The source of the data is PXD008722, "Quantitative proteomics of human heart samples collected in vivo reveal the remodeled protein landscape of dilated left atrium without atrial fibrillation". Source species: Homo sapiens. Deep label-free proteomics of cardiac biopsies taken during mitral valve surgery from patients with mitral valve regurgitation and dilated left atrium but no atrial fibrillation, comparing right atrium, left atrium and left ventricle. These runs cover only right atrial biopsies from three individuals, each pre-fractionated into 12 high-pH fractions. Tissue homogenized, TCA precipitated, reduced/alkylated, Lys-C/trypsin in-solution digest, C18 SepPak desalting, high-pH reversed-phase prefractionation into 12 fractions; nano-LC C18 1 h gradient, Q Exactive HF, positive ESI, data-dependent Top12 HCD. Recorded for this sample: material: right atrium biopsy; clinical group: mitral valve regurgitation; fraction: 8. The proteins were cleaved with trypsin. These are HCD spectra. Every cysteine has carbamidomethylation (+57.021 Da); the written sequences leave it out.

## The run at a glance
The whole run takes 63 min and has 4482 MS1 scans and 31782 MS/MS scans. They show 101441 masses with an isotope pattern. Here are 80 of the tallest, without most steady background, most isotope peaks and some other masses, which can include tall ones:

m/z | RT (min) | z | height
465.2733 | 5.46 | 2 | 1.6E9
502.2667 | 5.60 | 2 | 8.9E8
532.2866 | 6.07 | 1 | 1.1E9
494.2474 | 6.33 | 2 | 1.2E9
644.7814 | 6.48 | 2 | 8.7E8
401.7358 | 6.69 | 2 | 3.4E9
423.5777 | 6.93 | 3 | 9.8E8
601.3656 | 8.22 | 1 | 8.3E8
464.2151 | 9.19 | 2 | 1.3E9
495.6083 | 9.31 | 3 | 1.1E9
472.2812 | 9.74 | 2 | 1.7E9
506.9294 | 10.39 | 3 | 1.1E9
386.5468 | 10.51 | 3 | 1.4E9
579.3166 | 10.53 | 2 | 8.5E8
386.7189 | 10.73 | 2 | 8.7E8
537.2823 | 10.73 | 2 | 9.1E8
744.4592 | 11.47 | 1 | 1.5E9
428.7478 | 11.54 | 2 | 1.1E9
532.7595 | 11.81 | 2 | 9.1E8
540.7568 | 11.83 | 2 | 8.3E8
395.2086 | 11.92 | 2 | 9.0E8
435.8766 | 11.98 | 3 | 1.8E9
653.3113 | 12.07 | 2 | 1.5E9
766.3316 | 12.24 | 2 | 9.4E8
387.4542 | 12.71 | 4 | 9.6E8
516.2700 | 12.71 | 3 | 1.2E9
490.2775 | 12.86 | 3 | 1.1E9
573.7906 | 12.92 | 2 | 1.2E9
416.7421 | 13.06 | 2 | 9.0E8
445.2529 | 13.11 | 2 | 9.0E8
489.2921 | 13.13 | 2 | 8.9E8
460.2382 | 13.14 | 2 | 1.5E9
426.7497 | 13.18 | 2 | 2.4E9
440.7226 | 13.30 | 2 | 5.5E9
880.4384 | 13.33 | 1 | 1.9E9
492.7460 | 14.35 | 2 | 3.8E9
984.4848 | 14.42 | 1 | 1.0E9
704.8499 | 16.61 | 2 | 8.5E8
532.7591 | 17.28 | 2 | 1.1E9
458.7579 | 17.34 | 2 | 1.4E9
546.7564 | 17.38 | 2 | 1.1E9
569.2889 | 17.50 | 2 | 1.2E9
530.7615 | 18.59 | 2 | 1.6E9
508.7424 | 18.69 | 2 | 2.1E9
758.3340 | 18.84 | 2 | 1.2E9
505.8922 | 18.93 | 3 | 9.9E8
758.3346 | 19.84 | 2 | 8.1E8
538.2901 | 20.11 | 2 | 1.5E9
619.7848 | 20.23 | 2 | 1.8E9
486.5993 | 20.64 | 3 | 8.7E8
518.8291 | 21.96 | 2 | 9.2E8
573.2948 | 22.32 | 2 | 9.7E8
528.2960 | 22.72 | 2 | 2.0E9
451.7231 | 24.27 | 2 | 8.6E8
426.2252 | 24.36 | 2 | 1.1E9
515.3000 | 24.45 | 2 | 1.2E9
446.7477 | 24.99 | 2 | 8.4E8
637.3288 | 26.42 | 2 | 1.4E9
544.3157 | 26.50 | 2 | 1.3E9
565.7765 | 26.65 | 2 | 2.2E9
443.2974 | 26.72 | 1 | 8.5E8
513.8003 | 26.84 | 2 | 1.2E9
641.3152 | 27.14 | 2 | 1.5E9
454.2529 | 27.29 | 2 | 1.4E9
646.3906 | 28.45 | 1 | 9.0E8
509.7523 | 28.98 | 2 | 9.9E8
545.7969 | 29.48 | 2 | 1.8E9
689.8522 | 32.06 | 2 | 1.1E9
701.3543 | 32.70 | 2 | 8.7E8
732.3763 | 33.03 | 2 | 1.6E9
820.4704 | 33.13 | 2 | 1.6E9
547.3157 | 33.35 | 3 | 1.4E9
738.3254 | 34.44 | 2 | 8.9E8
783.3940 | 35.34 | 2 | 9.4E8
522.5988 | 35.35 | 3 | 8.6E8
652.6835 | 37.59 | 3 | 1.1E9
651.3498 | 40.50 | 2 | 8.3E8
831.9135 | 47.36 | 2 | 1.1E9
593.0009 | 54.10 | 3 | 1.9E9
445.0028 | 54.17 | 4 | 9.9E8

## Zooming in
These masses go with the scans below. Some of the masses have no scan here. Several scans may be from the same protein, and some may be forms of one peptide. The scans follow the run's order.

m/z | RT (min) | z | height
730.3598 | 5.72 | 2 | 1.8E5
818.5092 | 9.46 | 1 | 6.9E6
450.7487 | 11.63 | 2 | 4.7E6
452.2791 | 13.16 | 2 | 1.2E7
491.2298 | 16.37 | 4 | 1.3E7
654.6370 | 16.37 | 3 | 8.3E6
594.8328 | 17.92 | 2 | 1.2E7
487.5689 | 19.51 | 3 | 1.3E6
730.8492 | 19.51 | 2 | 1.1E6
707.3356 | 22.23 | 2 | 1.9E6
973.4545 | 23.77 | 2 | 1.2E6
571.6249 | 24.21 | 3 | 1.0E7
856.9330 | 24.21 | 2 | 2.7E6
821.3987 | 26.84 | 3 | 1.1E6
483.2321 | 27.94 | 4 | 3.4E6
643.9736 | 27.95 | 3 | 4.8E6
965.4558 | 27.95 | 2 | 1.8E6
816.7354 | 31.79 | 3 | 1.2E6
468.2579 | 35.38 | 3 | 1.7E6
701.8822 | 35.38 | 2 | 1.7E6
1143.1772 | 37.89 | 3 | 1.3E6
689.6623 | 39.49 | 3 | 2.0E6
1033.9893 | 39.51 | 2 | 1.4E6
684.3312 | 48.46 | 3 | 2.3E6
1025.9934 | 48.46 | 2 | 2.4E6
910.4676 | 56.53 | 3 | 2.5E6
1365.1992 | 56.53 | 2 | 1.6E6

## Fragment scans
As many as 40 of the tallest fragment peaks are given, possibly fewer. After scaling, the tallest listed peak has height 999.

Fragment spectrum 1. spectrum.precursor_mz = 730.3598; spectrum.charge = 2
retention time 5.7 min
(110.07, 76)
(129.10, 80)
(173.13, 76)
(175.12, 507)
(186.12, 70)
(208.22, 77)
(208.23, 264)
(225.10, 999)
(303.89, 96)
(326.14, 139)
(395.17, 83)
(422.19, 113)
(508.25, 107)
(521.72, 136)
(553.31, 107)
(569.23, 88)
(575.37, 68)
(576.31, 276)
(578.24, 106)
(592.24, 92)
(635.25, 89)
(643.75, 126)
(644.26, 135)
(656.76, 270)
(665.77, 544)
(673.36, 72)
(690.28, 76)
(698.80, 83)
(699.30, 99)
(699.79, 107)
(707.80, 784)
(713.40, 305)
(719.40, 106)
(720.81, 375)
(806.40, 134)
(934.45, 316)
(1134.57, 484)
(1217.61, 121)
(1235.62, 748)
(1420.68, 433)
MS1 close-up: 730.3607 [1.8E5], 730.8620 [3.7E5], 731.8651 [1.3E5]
Assignment: SHTSIQTEGKTDR, confident, 99%
Source protein: Catenin alpha-3 (CTNNA3, Q9UI47)
Peak identities:
- 110.07: H immonium
- 175.12: y1
- 186.12: internal GK
- 225.10: b2
- 326.14: b3
- 395.17: b4-H2O
- 508.25: b5-H2O
- 576.31: y5
- 806.40: y7
- 934.45: y8
- 1134.57: y10
- 1217.61: y11-H2O
- 1235.62: y11

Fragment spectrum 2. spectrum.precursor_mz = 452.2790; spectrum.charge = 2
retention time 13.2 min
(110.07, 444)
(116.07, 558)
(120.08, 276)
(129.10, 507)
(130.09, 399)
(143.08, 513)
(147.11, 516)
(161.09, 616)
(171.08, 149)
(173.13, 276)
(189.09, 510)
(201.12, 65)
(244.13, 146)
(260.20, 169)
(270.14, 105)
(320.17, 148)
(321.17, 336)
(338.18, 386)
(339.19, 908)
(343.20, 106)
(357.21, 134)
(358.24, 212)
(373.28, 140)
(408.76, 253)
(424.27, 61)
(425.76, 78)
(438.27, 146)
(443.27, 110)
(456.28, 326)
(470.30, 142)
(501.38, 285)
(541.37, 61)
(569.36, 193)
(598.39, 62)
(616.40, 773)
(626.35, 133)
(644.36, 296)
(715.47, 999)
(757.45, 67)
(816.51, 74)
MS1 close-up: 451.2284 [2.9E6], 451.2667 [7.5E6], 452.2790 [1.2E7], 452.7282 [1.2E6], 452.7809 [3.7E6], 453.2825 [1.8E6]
Assignment: STVDKLIK, confident, 99%
Source protein: Sodium/calcium exchanger 1 (SLC8A1, P32418)
Peak identities:
- 129.10: y1-H2O
- 130.09: y1-NH3
- 147.11: y1
- 161.09: a2
- 171.08: b2-H2O
- 173.13: internal TV-CO
- 189.09: b2
- 201.12: internal TV
- 244.13: internal DK
- 260.20: y2
- 270.14: b3-H2O
- 343.20: internal VDK
- 357.21: internal DKL
- 358.24: y6++
- 373.28: y3
- 408.76: y7++
- 443.27: parent-H2O++
- 456.28: internal VDKL
- 470.30: internal DKLI
- 501.38: y4
- 598.39: y5-H2O
- 616.40: y5
- 626.35: b6-H2O
- 644.36: b6
- 715.47: y6
- 757.45: b7
- 816.51: y7

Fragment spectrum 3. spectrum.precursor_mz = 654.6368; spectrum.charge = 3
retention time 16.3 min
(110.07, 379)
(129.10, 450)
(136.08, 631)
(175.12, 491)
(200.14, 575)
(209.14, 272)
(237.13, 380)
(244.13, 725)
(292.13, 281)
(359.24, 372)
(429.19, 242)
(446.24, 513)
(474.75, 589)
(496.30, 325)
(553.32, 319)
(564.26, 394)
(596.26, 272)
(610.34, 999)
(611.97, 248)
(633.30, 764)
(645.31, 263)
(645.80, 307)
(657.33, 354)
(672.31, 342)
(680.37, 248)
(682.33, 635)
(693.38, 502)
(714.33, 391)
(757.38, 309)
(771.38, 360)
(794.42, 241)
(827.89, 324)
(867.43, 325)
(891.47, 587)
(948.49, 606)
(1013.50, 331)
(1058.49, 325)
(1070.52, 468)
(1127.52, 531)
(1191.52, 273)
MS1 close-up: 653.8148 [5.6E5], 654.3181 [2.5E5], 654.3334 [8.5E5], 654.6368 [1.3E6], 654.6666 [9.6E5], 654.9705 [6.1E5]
Assignment: SGVYQHVTGEM[Oxidation]M[Oxidation]GGHAIR, confident, 99%
Source protein: Cathepsin B (CTSB, P07858)
Peak identities:
- 110.07: H immonium
- 136.08: Y immonium
- 175.12: y1
- 209.14: internal HV-CO
- 237.13: internal HV
- 244.13: b3
- 292.13: internal YQ
- 359.24: y3
- 429.19: internal YQH
- 496.30: y4
- 553.32: y5
- 564.26: y11-CH4SO++
- 596.26: y11++
- 610.34: y6
- 633.30: parent-CH4SO+++
- 645.80: y12++
- 672.31: b6
- 682.33: y13-CH4SO++
- 693.38: y7-CH4SO
- 714.33: y13++
- 757.38: y7
- 771.38: b7
- 1058.49: b10
- 1127.52: y11-CH4SO
- 1191.52: y11

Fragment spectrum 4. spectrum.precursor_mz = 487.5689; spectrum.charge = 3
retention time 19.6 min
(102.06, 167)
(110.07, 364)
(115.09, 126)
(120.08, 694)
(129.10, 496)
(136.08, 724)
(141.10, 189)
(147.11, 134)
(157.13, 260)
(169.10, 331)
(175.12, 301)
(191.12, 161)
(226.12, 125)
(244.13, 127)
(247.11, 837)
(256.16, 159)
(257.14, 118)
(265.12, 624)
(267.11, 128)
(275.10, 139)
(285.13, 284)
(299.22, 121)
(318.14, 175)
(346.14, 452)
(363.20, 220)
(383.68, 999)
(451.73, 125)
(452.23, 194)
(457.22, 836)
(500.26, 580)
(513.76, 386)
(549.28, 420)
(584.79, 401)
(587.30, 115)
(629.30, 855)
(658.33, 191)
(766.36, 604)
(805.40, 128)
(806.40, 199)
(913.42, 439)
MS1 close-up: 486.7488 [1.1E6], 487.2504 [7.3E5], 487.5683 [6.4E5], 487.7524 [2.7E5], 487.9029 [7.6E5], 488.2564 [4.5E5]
Assignment: EYAAIFHEHTSR, confident, 99%
Source protein: Catenin alpha-3 (CTNNA3, Q9UI47)
Peak identities:
- 102.06: a1
- 110.07: H immonium
- 120.08: F immonium
- 136.08: Y immonium
- 175.12: y1
- 256.16: internal AAI
- 257.14: internal FH-CO
- 265.12: a2
- 267.11: internal HE
- 275.10: b2-H2O
- 285.13: internal FH
- 346.14: b3-H2O
- 363.20: y3
- 383.68: y6++
- 457.22: y7++
- 500.26: y4
- 513.76: y8++
- 549.28: y9++
- 584.79: y10++
- 629.30: y5
- 766.36: y6
- 913.42: y7

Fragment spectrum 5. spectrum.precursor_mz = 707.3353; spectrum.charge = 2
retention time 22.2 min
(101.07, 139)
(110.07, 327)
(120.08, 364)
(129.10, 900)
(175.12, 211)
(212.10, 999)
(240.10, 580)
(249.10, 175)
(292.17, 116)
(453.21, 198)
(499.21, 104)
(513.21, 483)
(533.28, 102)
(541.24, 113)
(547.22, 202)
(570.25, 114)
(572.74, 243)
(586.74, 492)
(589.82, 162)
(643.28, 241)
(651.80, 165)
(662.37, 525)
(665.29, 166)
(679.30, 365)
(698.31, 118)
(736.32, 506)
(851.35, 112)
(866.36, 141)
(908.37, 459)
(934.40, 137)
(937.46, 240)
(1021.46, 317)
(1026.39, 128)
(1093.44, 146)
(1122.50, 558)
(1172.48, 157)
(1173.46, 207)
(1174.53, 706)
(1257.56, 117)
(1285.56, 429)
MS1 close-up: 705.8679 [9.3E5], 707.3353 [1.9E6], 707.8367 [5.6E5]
Assignment: KYTLGDAPDYDR, confident, 99%
Source protein: Glutathione S-transferase Mu 5 (GSTM5, P46439)
Peak identities:
- 175.12: y1
- 292.17: b2
- 453.21: y3
- 665.29: y5
- 736.32: y6
- 851.35: y7
- 908.37: y8
- 1021.46: y9
- 1122.50: y10
- 1285.56: y11

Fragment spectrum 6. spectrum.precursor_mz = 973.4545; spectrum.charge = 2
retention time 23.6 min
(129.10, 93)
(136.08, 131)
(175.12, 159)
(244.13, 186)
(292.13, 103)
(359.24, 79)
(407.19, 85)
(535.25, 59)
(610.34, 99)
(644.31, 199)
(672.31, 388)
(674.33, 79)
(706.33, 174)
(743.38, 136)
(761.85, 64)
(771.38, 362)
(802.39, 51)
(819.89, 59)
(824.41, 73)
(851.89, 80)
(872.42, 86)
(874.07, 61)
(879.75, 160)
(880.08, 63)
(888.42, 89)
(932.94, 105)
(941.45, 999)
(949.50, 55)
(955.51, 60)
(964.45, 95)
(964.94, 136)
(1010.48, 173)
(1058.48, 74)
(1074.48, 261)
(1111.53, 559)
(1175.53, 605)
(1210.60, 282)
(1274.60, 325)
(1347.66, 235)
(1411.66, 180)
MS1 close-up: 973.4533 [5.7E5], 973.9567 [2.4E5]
Relative to scan 3, this peptide measures about 15.99 Da lighter. The peaks in common include scan 3's b3, b6, b7, b10, y1, y3 and y6. Moved by the same mass, divided by the ion's charge: scan 3's y11 to 1175.53, y13++ to 706.33.
Assignment: SGVYQHVTGEMM[Oxidation]GGHAIR, possible, 55% / SGVYQHVTGEM[Oxidation]MGGHAIR, possible, 40%
Source protein: Cathepsin B (CTSB, P07858)
Peak identities for the leading candidate:
- 136.08: Y immonium
- 175.12: y1
- 244.13: b3
- 292.13: internal YQ
- 359.24: y3
- 407.19: b4
- 535.25: b5
- 610.34: y6
- 644.31: a6
- 672.31: b6
- 674.33: y13-CH4SO++
- 706.33: y13++
- 743.38: a7
- 761.85: y14-NH3++
- 771.38: b7
- 824.41: y8-CH4SO
- 851.89: y15++
- 872.42: b8
- 888.42: y8
- 941.45: parent-CH4SO++
- 964.45: parent-H2O++
- 964.94: parent-NH3++
- 1010.48: y10-CH4SO
- 1058.48: b10
- 1074.48: y10
- 1111.53: y11-CH4SO
- 1175.53: y11
- 1210.60: y12-CH4SO
- 1274.60: y12
- 1347.66: y13-CH4SO
- 1411.66: y13

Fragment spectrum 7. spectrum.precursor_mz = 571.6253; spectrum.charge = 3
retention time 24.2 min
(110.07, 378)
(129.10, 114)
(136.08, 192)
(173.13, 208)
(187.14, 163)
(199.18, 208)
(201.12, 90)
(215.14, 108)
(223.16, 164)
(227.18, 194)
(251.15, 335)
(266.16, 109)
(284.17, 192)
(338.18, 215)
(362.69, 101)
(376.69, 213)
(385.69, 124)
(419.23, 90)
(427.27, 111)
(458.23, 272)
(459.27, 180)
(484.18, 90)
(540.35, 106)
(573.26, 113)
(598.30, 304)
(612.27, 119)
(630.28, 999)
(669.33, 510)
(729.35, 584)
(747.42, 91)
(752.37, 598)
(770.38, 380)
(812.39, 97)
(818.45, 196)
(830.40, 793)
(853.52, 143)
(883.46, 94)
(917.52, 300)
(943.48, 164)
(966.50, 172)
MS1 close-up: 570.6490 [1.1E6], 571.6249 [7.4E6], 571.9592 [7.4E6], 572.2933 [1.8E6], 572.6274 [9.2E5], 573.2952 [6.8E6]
Assignment: HLSPYATLTVGDSSHK, confident, 99%
Source protein: Extended synaptotagmin-1 (ESYT1, Q9BSJ8)
Peak identities:
- 110.07: H immonium
- 129.10: y1-H2O
- 136.08: Y immonium
- 173.13: internal LS-CO
- 187.14: internal TL-CO
- 201.12: internal LS
- 215.14: internal TL
- 223.16: a2
- 251.15: b2
- 266.16: y2-H2O
- 284.17: y2
- 338.18: b3
- 376.69: b7-H2O++
- 385.69: b7++
- 458.23: y4
- 573.26: y5
- 598.30: b5
- 612.27: y6-H2O
- 630.28: y6
- 669.33: b6
- 729.35: y7
- 752.37: b7-H2O
- 770.38: b7
- 812.39: y8-H2O
- 830.40: y8
- 883.46: b8
- 943.48: y9
- 966.50: b9-H2O

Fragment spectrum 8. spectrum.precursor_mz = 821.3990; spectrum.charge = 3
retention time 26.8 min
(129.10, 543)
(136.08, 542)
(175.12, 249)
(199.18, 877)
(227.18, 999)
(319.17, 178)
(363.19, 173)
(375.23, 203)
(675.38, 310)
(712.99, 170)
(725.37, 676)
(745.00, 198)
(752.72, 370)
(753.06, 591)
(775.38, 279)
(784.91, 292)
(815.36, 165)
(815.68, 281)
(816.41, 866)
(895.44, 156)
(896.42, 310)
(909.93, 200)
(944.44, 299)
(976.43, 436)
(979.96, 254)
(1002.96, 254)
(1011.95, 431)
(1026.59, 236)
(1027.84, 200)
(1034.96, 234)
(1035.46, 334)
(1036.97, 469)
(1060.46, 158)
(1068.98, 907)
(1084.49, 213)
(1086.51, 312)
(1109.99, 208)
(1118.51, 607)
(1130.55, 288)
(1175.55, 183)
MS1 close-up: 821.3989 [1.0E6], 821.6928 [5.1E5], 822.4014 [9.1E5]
Assignment: ILVNACCPGPVKTDM[Oxidation]DGKDSIR, probable, 90%
Source protein: Carbonyl reductase [NADPH] 3 (CBR3, O75828)
Peak identities:
- 175.12: y1
- 199.18: a2
- 227.18: b2
- 375.23: y3
- 675.38: y6
- 712.99: y19+++
- 816.41: y15++
- 896.42: y16++
- 944.44: y17-CH4SO++
- 976.43: y17++
- 979.96: y18-CH4SO++
- 1002.96: y18-H2O++
- 1011.95: y18++
- 1036.97: y19-CH4SO++
- 1060.46: y19-NH3++
- 1068.98: y19++
- 1086.51: y20-CH4SO++
- 1109.99: y20-NH3++
- 1118.51: y20++

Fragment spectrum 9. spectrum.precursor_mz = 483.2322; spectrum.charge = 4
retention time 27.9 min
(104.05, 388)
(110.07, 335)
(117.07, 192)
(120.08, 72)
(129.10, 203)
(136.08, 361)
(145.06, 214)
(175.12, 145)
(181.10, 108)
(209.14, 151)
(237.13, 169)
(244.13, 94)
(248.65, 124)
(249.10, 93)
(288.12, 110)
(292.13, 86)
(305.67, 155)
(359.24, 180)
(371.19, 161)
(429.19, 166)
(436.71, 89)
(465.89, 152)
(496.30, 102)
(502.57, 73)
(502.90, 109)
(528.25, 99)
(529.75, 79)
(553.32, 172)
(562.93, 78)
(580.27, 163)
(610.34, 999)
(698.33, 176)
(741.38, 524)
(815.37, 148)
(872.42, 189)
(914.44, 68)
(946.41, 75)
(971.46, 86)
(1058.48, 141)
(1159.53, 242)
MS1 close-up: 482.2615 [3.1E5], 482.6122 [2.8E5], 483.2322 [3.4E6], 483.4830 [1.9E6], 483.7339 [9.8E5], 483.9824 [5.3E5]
Relative to scan 3, the neutral mass is about 31.99 Da lighter. The peaks in common include that scan's b3, b10, y1, y3, y4, y5 and y6. Moved by the same mass, divided by the ion's charge: scan 3's y11 to 1159.53, y11++ to 580.27, y13++ to 698.33.
Assignment: SGVYQHVTGEMMGGHAIR, confident, 99%
Source protein: Cathepsin B (CTSB, P07858)
Peak identities:
- 104.05: M immonium
- 110.07: H immonium
- 117.07: a2
- 136.08: Y immonium
- 145.06: b2
- 175.12: y1
- 209.14: internal HV-CO
- 237.13: internal HV
- 244.13: b3
- 248.65: y4++
- 288.12: internal TGE
- 292.13: internal YQ
- 305.67: y6++
- 359.24: y3
- 371.19: y7++
- 429.19: internal YQH
- 436.71: b8++
- 465.89: y13+++
- 496.30: y4
- 528.25: internal VYQH
- 529.75: b10++
- 553.32: y5
- 562.93: y15+++
- 580.27: y11++
- 610.34: y6
- 698.33: y13++
- 741.38: y7
- 872.42: b8
- 1058.48: b10
- 1159.53: y11

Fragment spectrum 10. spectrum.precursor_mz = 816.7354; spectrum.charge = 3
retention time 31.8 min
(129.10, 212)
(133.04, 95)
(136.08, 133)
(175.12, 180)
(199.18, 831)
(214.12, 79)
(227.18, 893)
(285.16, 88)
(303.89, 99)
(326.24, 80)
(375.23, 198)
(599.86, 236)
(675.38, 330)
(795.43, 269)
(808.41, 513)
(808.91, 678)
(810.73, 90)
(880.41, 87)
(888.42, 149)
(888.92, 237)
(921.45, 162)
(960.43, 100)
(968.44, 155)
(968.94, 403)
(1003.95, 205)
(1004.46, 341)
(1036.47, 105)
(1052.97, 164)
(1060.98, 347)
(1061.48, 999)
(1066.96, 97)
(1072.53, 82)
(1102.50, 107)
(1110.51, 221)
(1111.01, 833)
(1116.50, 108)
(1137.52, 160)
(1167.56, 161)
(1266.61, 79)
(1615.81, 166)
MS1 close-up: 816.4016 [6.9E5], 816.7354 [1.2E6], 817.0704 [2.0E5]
Assignment: ILVNACCPGPVKTDMDGKDSIR selected as M+2, confident, 98%
Source protein: Carbonyl reductase [NADPH] 3 (CBR3, O75828)
Peak identities:
- 133.04: C(cam) immonium
- 175.12: y1
- 199.18: a2
- 214.12: internal VN
- 227.18: b2
- 285.16: internal VNA
- 326.24: b3
- 375.23: y3
- 675.38: y6
- 808.41: y15++
- 808.91: y15++ M+1
- 888.42: y16++
- 888.92: y16++ M+1
- 921.45: y8
- 968.44: y17++
- 968.94: y17++ M+1
- 1003.95: y18++
- 1004.46: y18++ M+1
- 1036.47: y9
- 1060.98: y19++
- 1061.48: y19++ M+1
- 1110.51: y20++
- 1111.01: y20++ M+1
- 1137.52: y10
- 1615.81: y15

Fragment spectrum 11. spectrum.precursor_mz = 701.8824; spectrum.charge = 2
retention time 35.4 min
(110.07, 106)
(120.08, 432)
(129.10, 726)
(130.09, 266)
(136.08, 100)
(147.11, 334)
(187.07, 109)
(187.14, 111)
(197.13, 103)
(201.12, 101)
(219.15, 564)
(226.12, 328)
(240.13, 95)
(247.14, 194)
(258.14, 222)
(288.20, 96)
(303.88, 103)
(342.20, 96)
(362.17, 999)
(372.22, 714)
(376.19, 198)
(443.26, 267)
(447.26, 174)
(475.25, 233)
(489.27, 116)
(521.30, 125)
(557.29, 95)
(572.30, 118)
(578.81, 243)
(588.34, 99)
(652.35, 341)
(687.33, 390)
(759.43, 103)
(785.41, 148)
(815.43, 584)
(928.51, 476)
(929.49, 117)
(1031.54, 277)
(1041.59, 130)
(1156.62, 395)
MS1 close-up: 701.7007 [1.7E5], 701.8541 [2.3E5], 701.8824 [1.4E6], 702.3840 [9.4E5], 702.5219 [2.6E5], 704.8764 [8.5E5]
Assignment: VFDLLKDEAPQK, confident, 99%
Source protein: Probable bifunctional dTTP/UTP pyrophosphatase/methyltransferase protein (ASMTL, O95671)
Peak identities:
- 120.08: F immonium
- 129.10: y1-H2O
- 130.09: y1-NH3
- 147.11: y1
- 219.15: a2
- 226.12: internal PQ
- 247.14: b2
- 258.14: y2-NH3
- 342.20: internal DLL
- 362.17: b3
- 372.22: y3
- 376.19: internal FDL
- 443.26: y4
- 447.26: a4
- 475.25: b4
- 489.27: internal FDLL
- 521.30: y9++
- 572.30: y5
- 578.81: y10++
- 588.34: b5
- 652.35: y11++
- 687.33: y6
- 815.43: y7
- 928.51: y8
- 1031.54: b9
- 1041.59: y9
- 1156.62: y10

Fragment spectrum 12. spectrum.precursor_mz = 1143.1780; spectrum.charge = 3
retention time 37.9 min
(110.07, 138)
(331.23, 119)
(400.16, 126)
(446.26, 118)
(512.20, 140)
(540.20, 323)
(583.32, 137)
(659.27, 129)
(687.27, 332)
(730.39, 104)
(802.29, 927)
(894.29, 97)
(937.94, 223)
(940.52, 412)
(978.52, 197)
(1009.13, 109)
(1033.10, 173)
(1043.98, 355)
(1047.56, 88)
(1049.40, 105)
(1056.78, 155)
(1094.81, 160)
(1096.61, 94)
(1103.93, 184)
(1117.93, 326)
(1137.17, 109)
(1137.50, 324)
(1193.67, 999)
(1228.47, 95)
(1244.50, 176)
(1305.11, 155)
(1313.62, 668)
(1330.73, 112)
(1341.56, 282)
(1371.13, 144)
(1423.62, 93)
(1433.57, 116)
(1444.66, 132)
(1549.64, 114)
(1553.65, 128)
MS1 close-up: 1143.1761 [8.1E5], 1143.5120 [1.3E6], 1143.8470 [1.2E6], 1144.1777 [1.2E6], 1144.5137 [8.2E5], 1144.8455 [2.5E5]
Assignment: GCGQHFDPNTNLPDSCCHHPGVPIFHDALK, probable, 90%
Source protein: Integrin beta-1-binding protein 2 (ITGB1BP2, Q9UKP3)
Peak identities:
- 110.07: H immonium
- 331.23: y3
- 400.16: internal HFD
- 446.26: y4
- 512.20: a5
- 540.20: b5
- 583.32: y5
- 659.27: a6
- 687.27: b6
- 730.39: y6
- 802.29: b7
- 937.94: y16++
- 940.52: y8
- 1043.98: y18++
- 1049.40: b18++
- 1096.61: y10
- 1117.93: b19++
- 1137.17: parent-H2O+++
- 1137.50: parent-NH3+++
- 1193.67: y11
- 1228.47: b11
- 1244.50: b22++
- 1305.11: y23-NH3++
- 1313.62: y23++
- 1330.73: y12
- 1341.56: b12
- 1371.13: y24++
- 1444.66: y25++
- 1553.65: b14

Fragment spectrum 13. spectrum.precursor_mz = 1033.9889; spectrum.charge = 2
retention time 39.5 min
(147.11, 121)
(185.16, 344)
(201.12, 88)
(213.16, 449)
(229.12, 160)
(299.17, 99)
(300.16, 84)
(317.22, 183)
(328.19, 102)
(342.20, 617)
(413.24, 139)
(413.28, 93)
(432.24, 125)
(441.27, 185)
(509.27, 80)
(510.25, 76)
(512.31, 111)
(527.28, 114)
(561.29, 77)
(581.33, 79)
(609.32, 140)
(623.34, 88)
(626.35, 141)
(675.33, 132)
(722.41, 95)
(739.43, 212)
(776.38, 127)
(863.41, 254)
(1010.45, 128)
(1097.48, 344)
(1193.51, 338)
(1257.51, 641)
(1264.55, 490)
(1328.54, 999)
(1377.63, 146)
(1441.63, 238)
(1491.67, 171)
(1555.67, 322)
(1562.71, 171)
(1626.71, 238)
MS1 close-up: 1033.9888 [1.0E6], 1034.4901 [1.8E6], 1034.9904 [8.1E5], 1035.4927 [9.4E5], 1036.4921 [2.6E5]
Assignment: LVEVANLACSM[Oxidation]STNEDGIK, confident, 99%
Source protein: Catenin alpha-3 (CTNNA3, Q9UI47)
Peak identities:
- 147.11: y1
- 185.16: a2
- 201.12: internal VE-CO
- 213.16: b2
- 229.12: internal VE
- 299.17: internal ANL
- 300.16: internal EVA
- 317.22: y3
- 328.19: internal VEV
- 342.20: b3
- 413.28: a4
- 432.24: y4
- 441.27: b4
- 512.31: b5
- 561.29: y5
- 609.32: b6-NH3
- 626.35: b6
- 675.33: y6
- 722.41: b7-NH3
- 739.43: b7
- 776.38: y7
- 863.41: y8
- 1010.45: y9
- 1097.48: y10
- 1193.51: y11-CH4SO
- 1257.51: y11
- 1264.55: y12-CH4SO
- 1328.54: y12
- 1377.63: y13-CH4SO
- 1441.63: y13
- 1491.67: y14-CH4SO
- 1555.67: y14
- 1562.71: y15-CH4SO
- 1626.71: y15

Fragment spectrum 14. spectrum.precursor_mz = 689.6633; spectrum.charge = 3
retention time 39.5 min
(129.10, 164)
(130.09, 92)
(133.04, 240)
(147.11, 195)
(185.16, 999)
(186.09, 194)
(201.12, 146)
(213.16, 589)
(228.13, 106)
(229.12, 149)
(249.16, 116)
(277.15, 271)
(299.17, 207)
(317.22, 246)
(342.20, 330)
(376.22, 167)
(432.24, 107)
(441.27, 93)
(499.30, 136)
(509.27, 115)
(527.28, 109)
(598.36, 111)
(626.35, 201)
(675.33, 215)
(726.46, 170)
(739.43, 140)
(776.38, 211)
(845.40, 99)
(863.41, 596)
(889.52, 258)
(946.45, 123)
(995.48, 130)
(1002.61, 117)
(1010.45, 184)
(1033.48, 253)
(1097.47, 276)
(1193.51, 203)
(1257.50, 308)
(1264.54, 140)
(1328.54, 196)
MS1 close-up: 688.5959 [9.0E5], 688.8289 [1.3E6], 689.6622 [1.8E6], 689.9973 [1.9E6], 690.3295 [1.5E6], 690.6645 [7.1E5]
Same neutral mass as scan 13, at another charge and at about the same time. Shared peaks include that scan's y4, y6, y7, y8, y9, y10, y11 and y12.
Assignment: LVEVANLACSM[Oxidation]STNEDGIK, confident, 99%
Source protein: Catenin alpha-3 (CTNNA3, Q9UI47)
Peak identities:
- 129.10: y1-H2O
- 130.09: y1-NH3
- 133.04: C(cam) immonium
- 147.11: y1
- 185.16: a2
- 186.09: internal AN
- 201.12: internal VE-CO
- 213.16: b2
- 228.13: internal NL
- 229.12: internal VE
- 299.17: internal ANL
- 317.22: y3
- 342.20: b3
- 432.24: y4
- 441.27: b4
- 626.35: b6
- 675.33: y6
- 739.43: b7
- 776.38: y7
- 845.40: y8-H2O
- 863.41: y8
- 946.45: y9-CH4SO
- 1010.45: y9
- 1033.48: y10-CH4SO
- 1097.47: y10
- 1193.51: y11-CH4SO
- 1257.50: y11
- 1264.54: y12-CH4SO
- 1328.54: y12

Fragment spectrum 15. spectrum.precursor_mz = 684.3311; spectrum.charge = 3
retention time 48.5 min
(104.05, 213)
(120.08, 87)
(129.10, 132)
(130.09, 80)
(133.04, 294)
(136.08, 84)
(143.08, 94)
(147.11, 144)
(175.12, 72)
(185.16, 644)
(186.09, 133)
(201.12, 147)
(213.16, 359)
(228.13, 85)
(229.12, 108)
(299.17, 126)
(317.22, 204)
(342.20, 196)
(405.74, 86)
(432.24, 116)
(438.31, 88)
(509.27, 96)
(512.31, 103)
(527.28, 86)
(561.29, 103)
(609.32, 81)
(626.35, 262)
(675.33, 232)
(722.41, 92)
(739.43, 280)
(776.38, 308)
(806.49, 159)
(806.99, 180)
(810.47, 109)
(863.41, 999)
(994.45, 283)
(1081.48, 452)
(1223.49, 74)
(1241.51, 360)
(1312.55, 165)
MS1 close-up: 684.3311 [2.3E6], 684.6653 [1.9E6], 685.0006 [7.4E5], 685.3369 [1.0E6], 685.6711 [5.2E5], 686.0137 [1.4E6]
Against scan 13, this peptide measures about 15.99 Da lighter. Recurring here: scan 13's b7, y1, y3, y4, y5, y6, y7 and y8. Moved by the same mass: scan 13's y9 to 994.45, y10 to 1081.48, y11 to 1241.51, y12 to 1312.55.
Assignment: LVEVANLACSMSTNEDGIK, confident, 99%
Source protein: Catenin alpha-3 (CTNNA3, Q9UI47)
Peak identities:
- 104.05: M immonium
- 129.10: y1-H2O
- 130.09: y1-NH3
- 133.04: C(cam) immonium
- 147.11: y1
- 185.16: a2
- 186.09: internal AN
- 201.12: internal VE-CO
- 213.16: b2
- 228.13: internal NL
- 229.12: internal VE
- 299.17: internal ANL
- 317.22: y3
- 342.20: b3
- 432.24: y4
- 512.31: b5
- 561.29: y5
- 609.32: b6-NH3
- 626.35: b6
- 675.33: y6
- 722.41: b7-NH3
- 739.43: b7
- 776.38: y7
- 810.47: b8
- 863.41: y8
- 994.45: y9
- 1081.48: y10
- 1223.49: y11-H2O
- 1241.51: y11
- 1312.55: y12

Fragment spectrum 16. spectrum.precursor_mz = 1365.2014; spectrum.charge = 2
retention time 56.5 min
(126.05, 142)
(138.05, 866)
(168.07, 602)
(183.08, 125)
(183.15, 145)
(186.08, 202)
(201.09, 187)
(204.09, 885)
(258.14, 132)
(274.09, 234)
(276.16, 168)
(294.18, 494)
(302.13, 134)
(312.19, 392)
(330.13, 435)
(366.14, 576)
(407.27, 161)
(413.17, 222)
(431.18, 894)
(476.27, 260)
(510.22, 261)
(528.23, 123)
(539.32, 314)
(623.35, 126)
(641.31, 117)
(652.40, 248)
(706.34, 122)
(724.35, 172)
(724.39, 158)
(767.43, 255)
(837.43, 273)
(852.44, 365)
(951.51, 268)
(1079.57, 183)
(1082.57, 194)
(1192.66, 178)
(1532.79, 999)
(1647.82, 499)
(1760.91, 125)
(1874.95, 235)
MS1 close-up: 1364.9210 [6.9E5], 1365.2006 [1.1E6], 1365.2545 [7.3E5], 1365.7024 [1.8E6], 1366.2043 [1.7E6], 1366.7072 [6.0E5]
Assignment: [Acetyl]-SAETPITLNIDPQDLQVQTFTVEK, confident, 99%
Source protein: Catenin alpha-3 (CTNNA3, Q9UI47)
Peak identities:
- 183.08: b2-H2O
- 201.09: b2
- 258.14: y2-H2O
- 276.16: y2
- 294.18: internal TPI-H2O
- 302.13: a3
- 312.19: internal TPI
- 330.13: b3
- 413.17: b4-H2O
- 431.18: b4
- 476.27: y4
- 510.22: b5-H2O
- 528.23: b5
- 539.32: internal PITLN
- 641.31: b6
- 652.40: internal PITLNI
- 724.35: b7-H2O
- 724.39: y6
- 837.43: b8-H2O
- 852.44: y7
- 951.51: y8
- 1079.57: y9
- 1082.57: b10
- 1192.66: y10
- 1532.79: y13
- 1647.82: y14
- 1760.91: y15
- 1874.95: y16

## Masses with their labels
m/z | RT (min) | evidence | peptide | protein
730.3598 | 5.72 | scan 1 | SHTSIQTEGKTDR | CTNNA3
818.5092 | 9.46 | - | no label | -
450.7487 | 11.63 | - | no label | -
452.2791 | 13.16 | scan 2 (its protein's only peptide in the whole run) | STVDKLIK | SLC8A1 (rests on one peptide)
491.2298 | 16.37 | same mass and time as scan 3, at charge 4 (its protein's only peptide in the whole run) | SGVYQHVTGEM[Oxidation]M[Oxidation]GGHAIR | CTSB (rests on one peptide)
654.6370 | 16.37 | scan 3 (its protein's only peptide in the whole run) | SGVYQHVTGEM[Oxidation]M[Oxidation]GGHAIR | CTSB (rests on one peptide)
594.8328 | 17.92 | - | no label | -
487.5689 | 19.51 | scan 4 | EYAAIFHEHTSR | CTNNA3
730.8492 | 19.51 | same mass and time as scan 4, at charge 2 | EYAAIFHEHTSR | CTNNA3
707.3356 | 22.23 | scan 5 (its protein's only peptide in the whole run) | KYTLGDAPDYDR | GSTM5 (rests on one peptide)
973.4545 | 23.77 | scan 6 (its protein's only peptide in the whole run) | SGVYQHVTGEMM[Oxidation]GGHAIR (site uncertain) | CTSB (rests on one peptide)
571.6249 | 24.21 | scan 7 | HLSPYATLTVGDSSHK | ESYT1
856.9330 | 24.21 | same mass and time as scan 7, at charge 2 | HLSPYATLTVGDSSHK | ESYT1
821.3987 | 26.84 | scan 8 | ILVNACCPGPVKTDM[Oxidation]DGKDSIR | CBR3
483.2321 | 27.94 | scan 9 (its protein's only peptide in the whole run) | SGVYQHVTGEMMGGHAIR | CTSB (rests on one peptide)
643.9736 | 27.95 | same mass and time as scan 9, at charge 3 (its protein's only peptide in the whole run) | SGVYQHVTGEMMGGHAIR | CTSB (rests on one peptide)
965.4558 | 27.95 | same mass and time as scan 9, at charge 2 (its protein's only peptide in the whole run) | SGVYQHVTGEMMGGHAIR | CTSB (rests on one peptide)
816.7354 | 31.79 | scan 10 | ILVNACCPGPVKTDMDGKDSIR selected as M+2 | CBR3
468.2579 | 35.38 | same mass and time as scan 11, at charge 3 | VFDLLKDEAPQK | ASMTL
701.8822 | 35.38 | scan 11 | VFDLLKDEAPQK | ASMTL
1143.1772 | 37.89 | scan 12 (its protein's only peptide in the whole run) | GCGQHFDPNTNLPDSCCHHPGVPIFHDALK | ITGB1BP2 (rests on one peptide)
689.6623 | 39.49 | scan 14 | LVEVANLACSM[Oxidation]STNEDGIK | CTNNA3
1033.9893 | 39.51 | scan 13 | LVEVANLACSM[Oxidation]STNEDGIK | CTNNA3
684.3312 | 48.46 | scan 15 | LVEVANLACSMSTNEDGIK | CTNNA3
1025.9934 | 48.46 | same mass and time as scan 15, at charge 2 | LVEVANLACSMSTNEDGIK | CTNNA3
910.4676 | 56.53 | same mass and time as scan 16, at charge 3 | [Acetyl]-SAETPITLNIDPQDLQVQTFTVEK | CTNNA3
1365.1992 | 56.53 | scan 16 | [Acetyl]-SAETPITLNIDPQDLQVQTFTVEK | CTNNA3

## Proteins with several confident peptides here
- Scans 1, 4, 13, 14, 15 and 16: 4 peptides of Catenin alpha-3 (CTNNA3, Q9UI47). These scans cover residues 2-25, 413-443 and 647-659 of its 895 residues.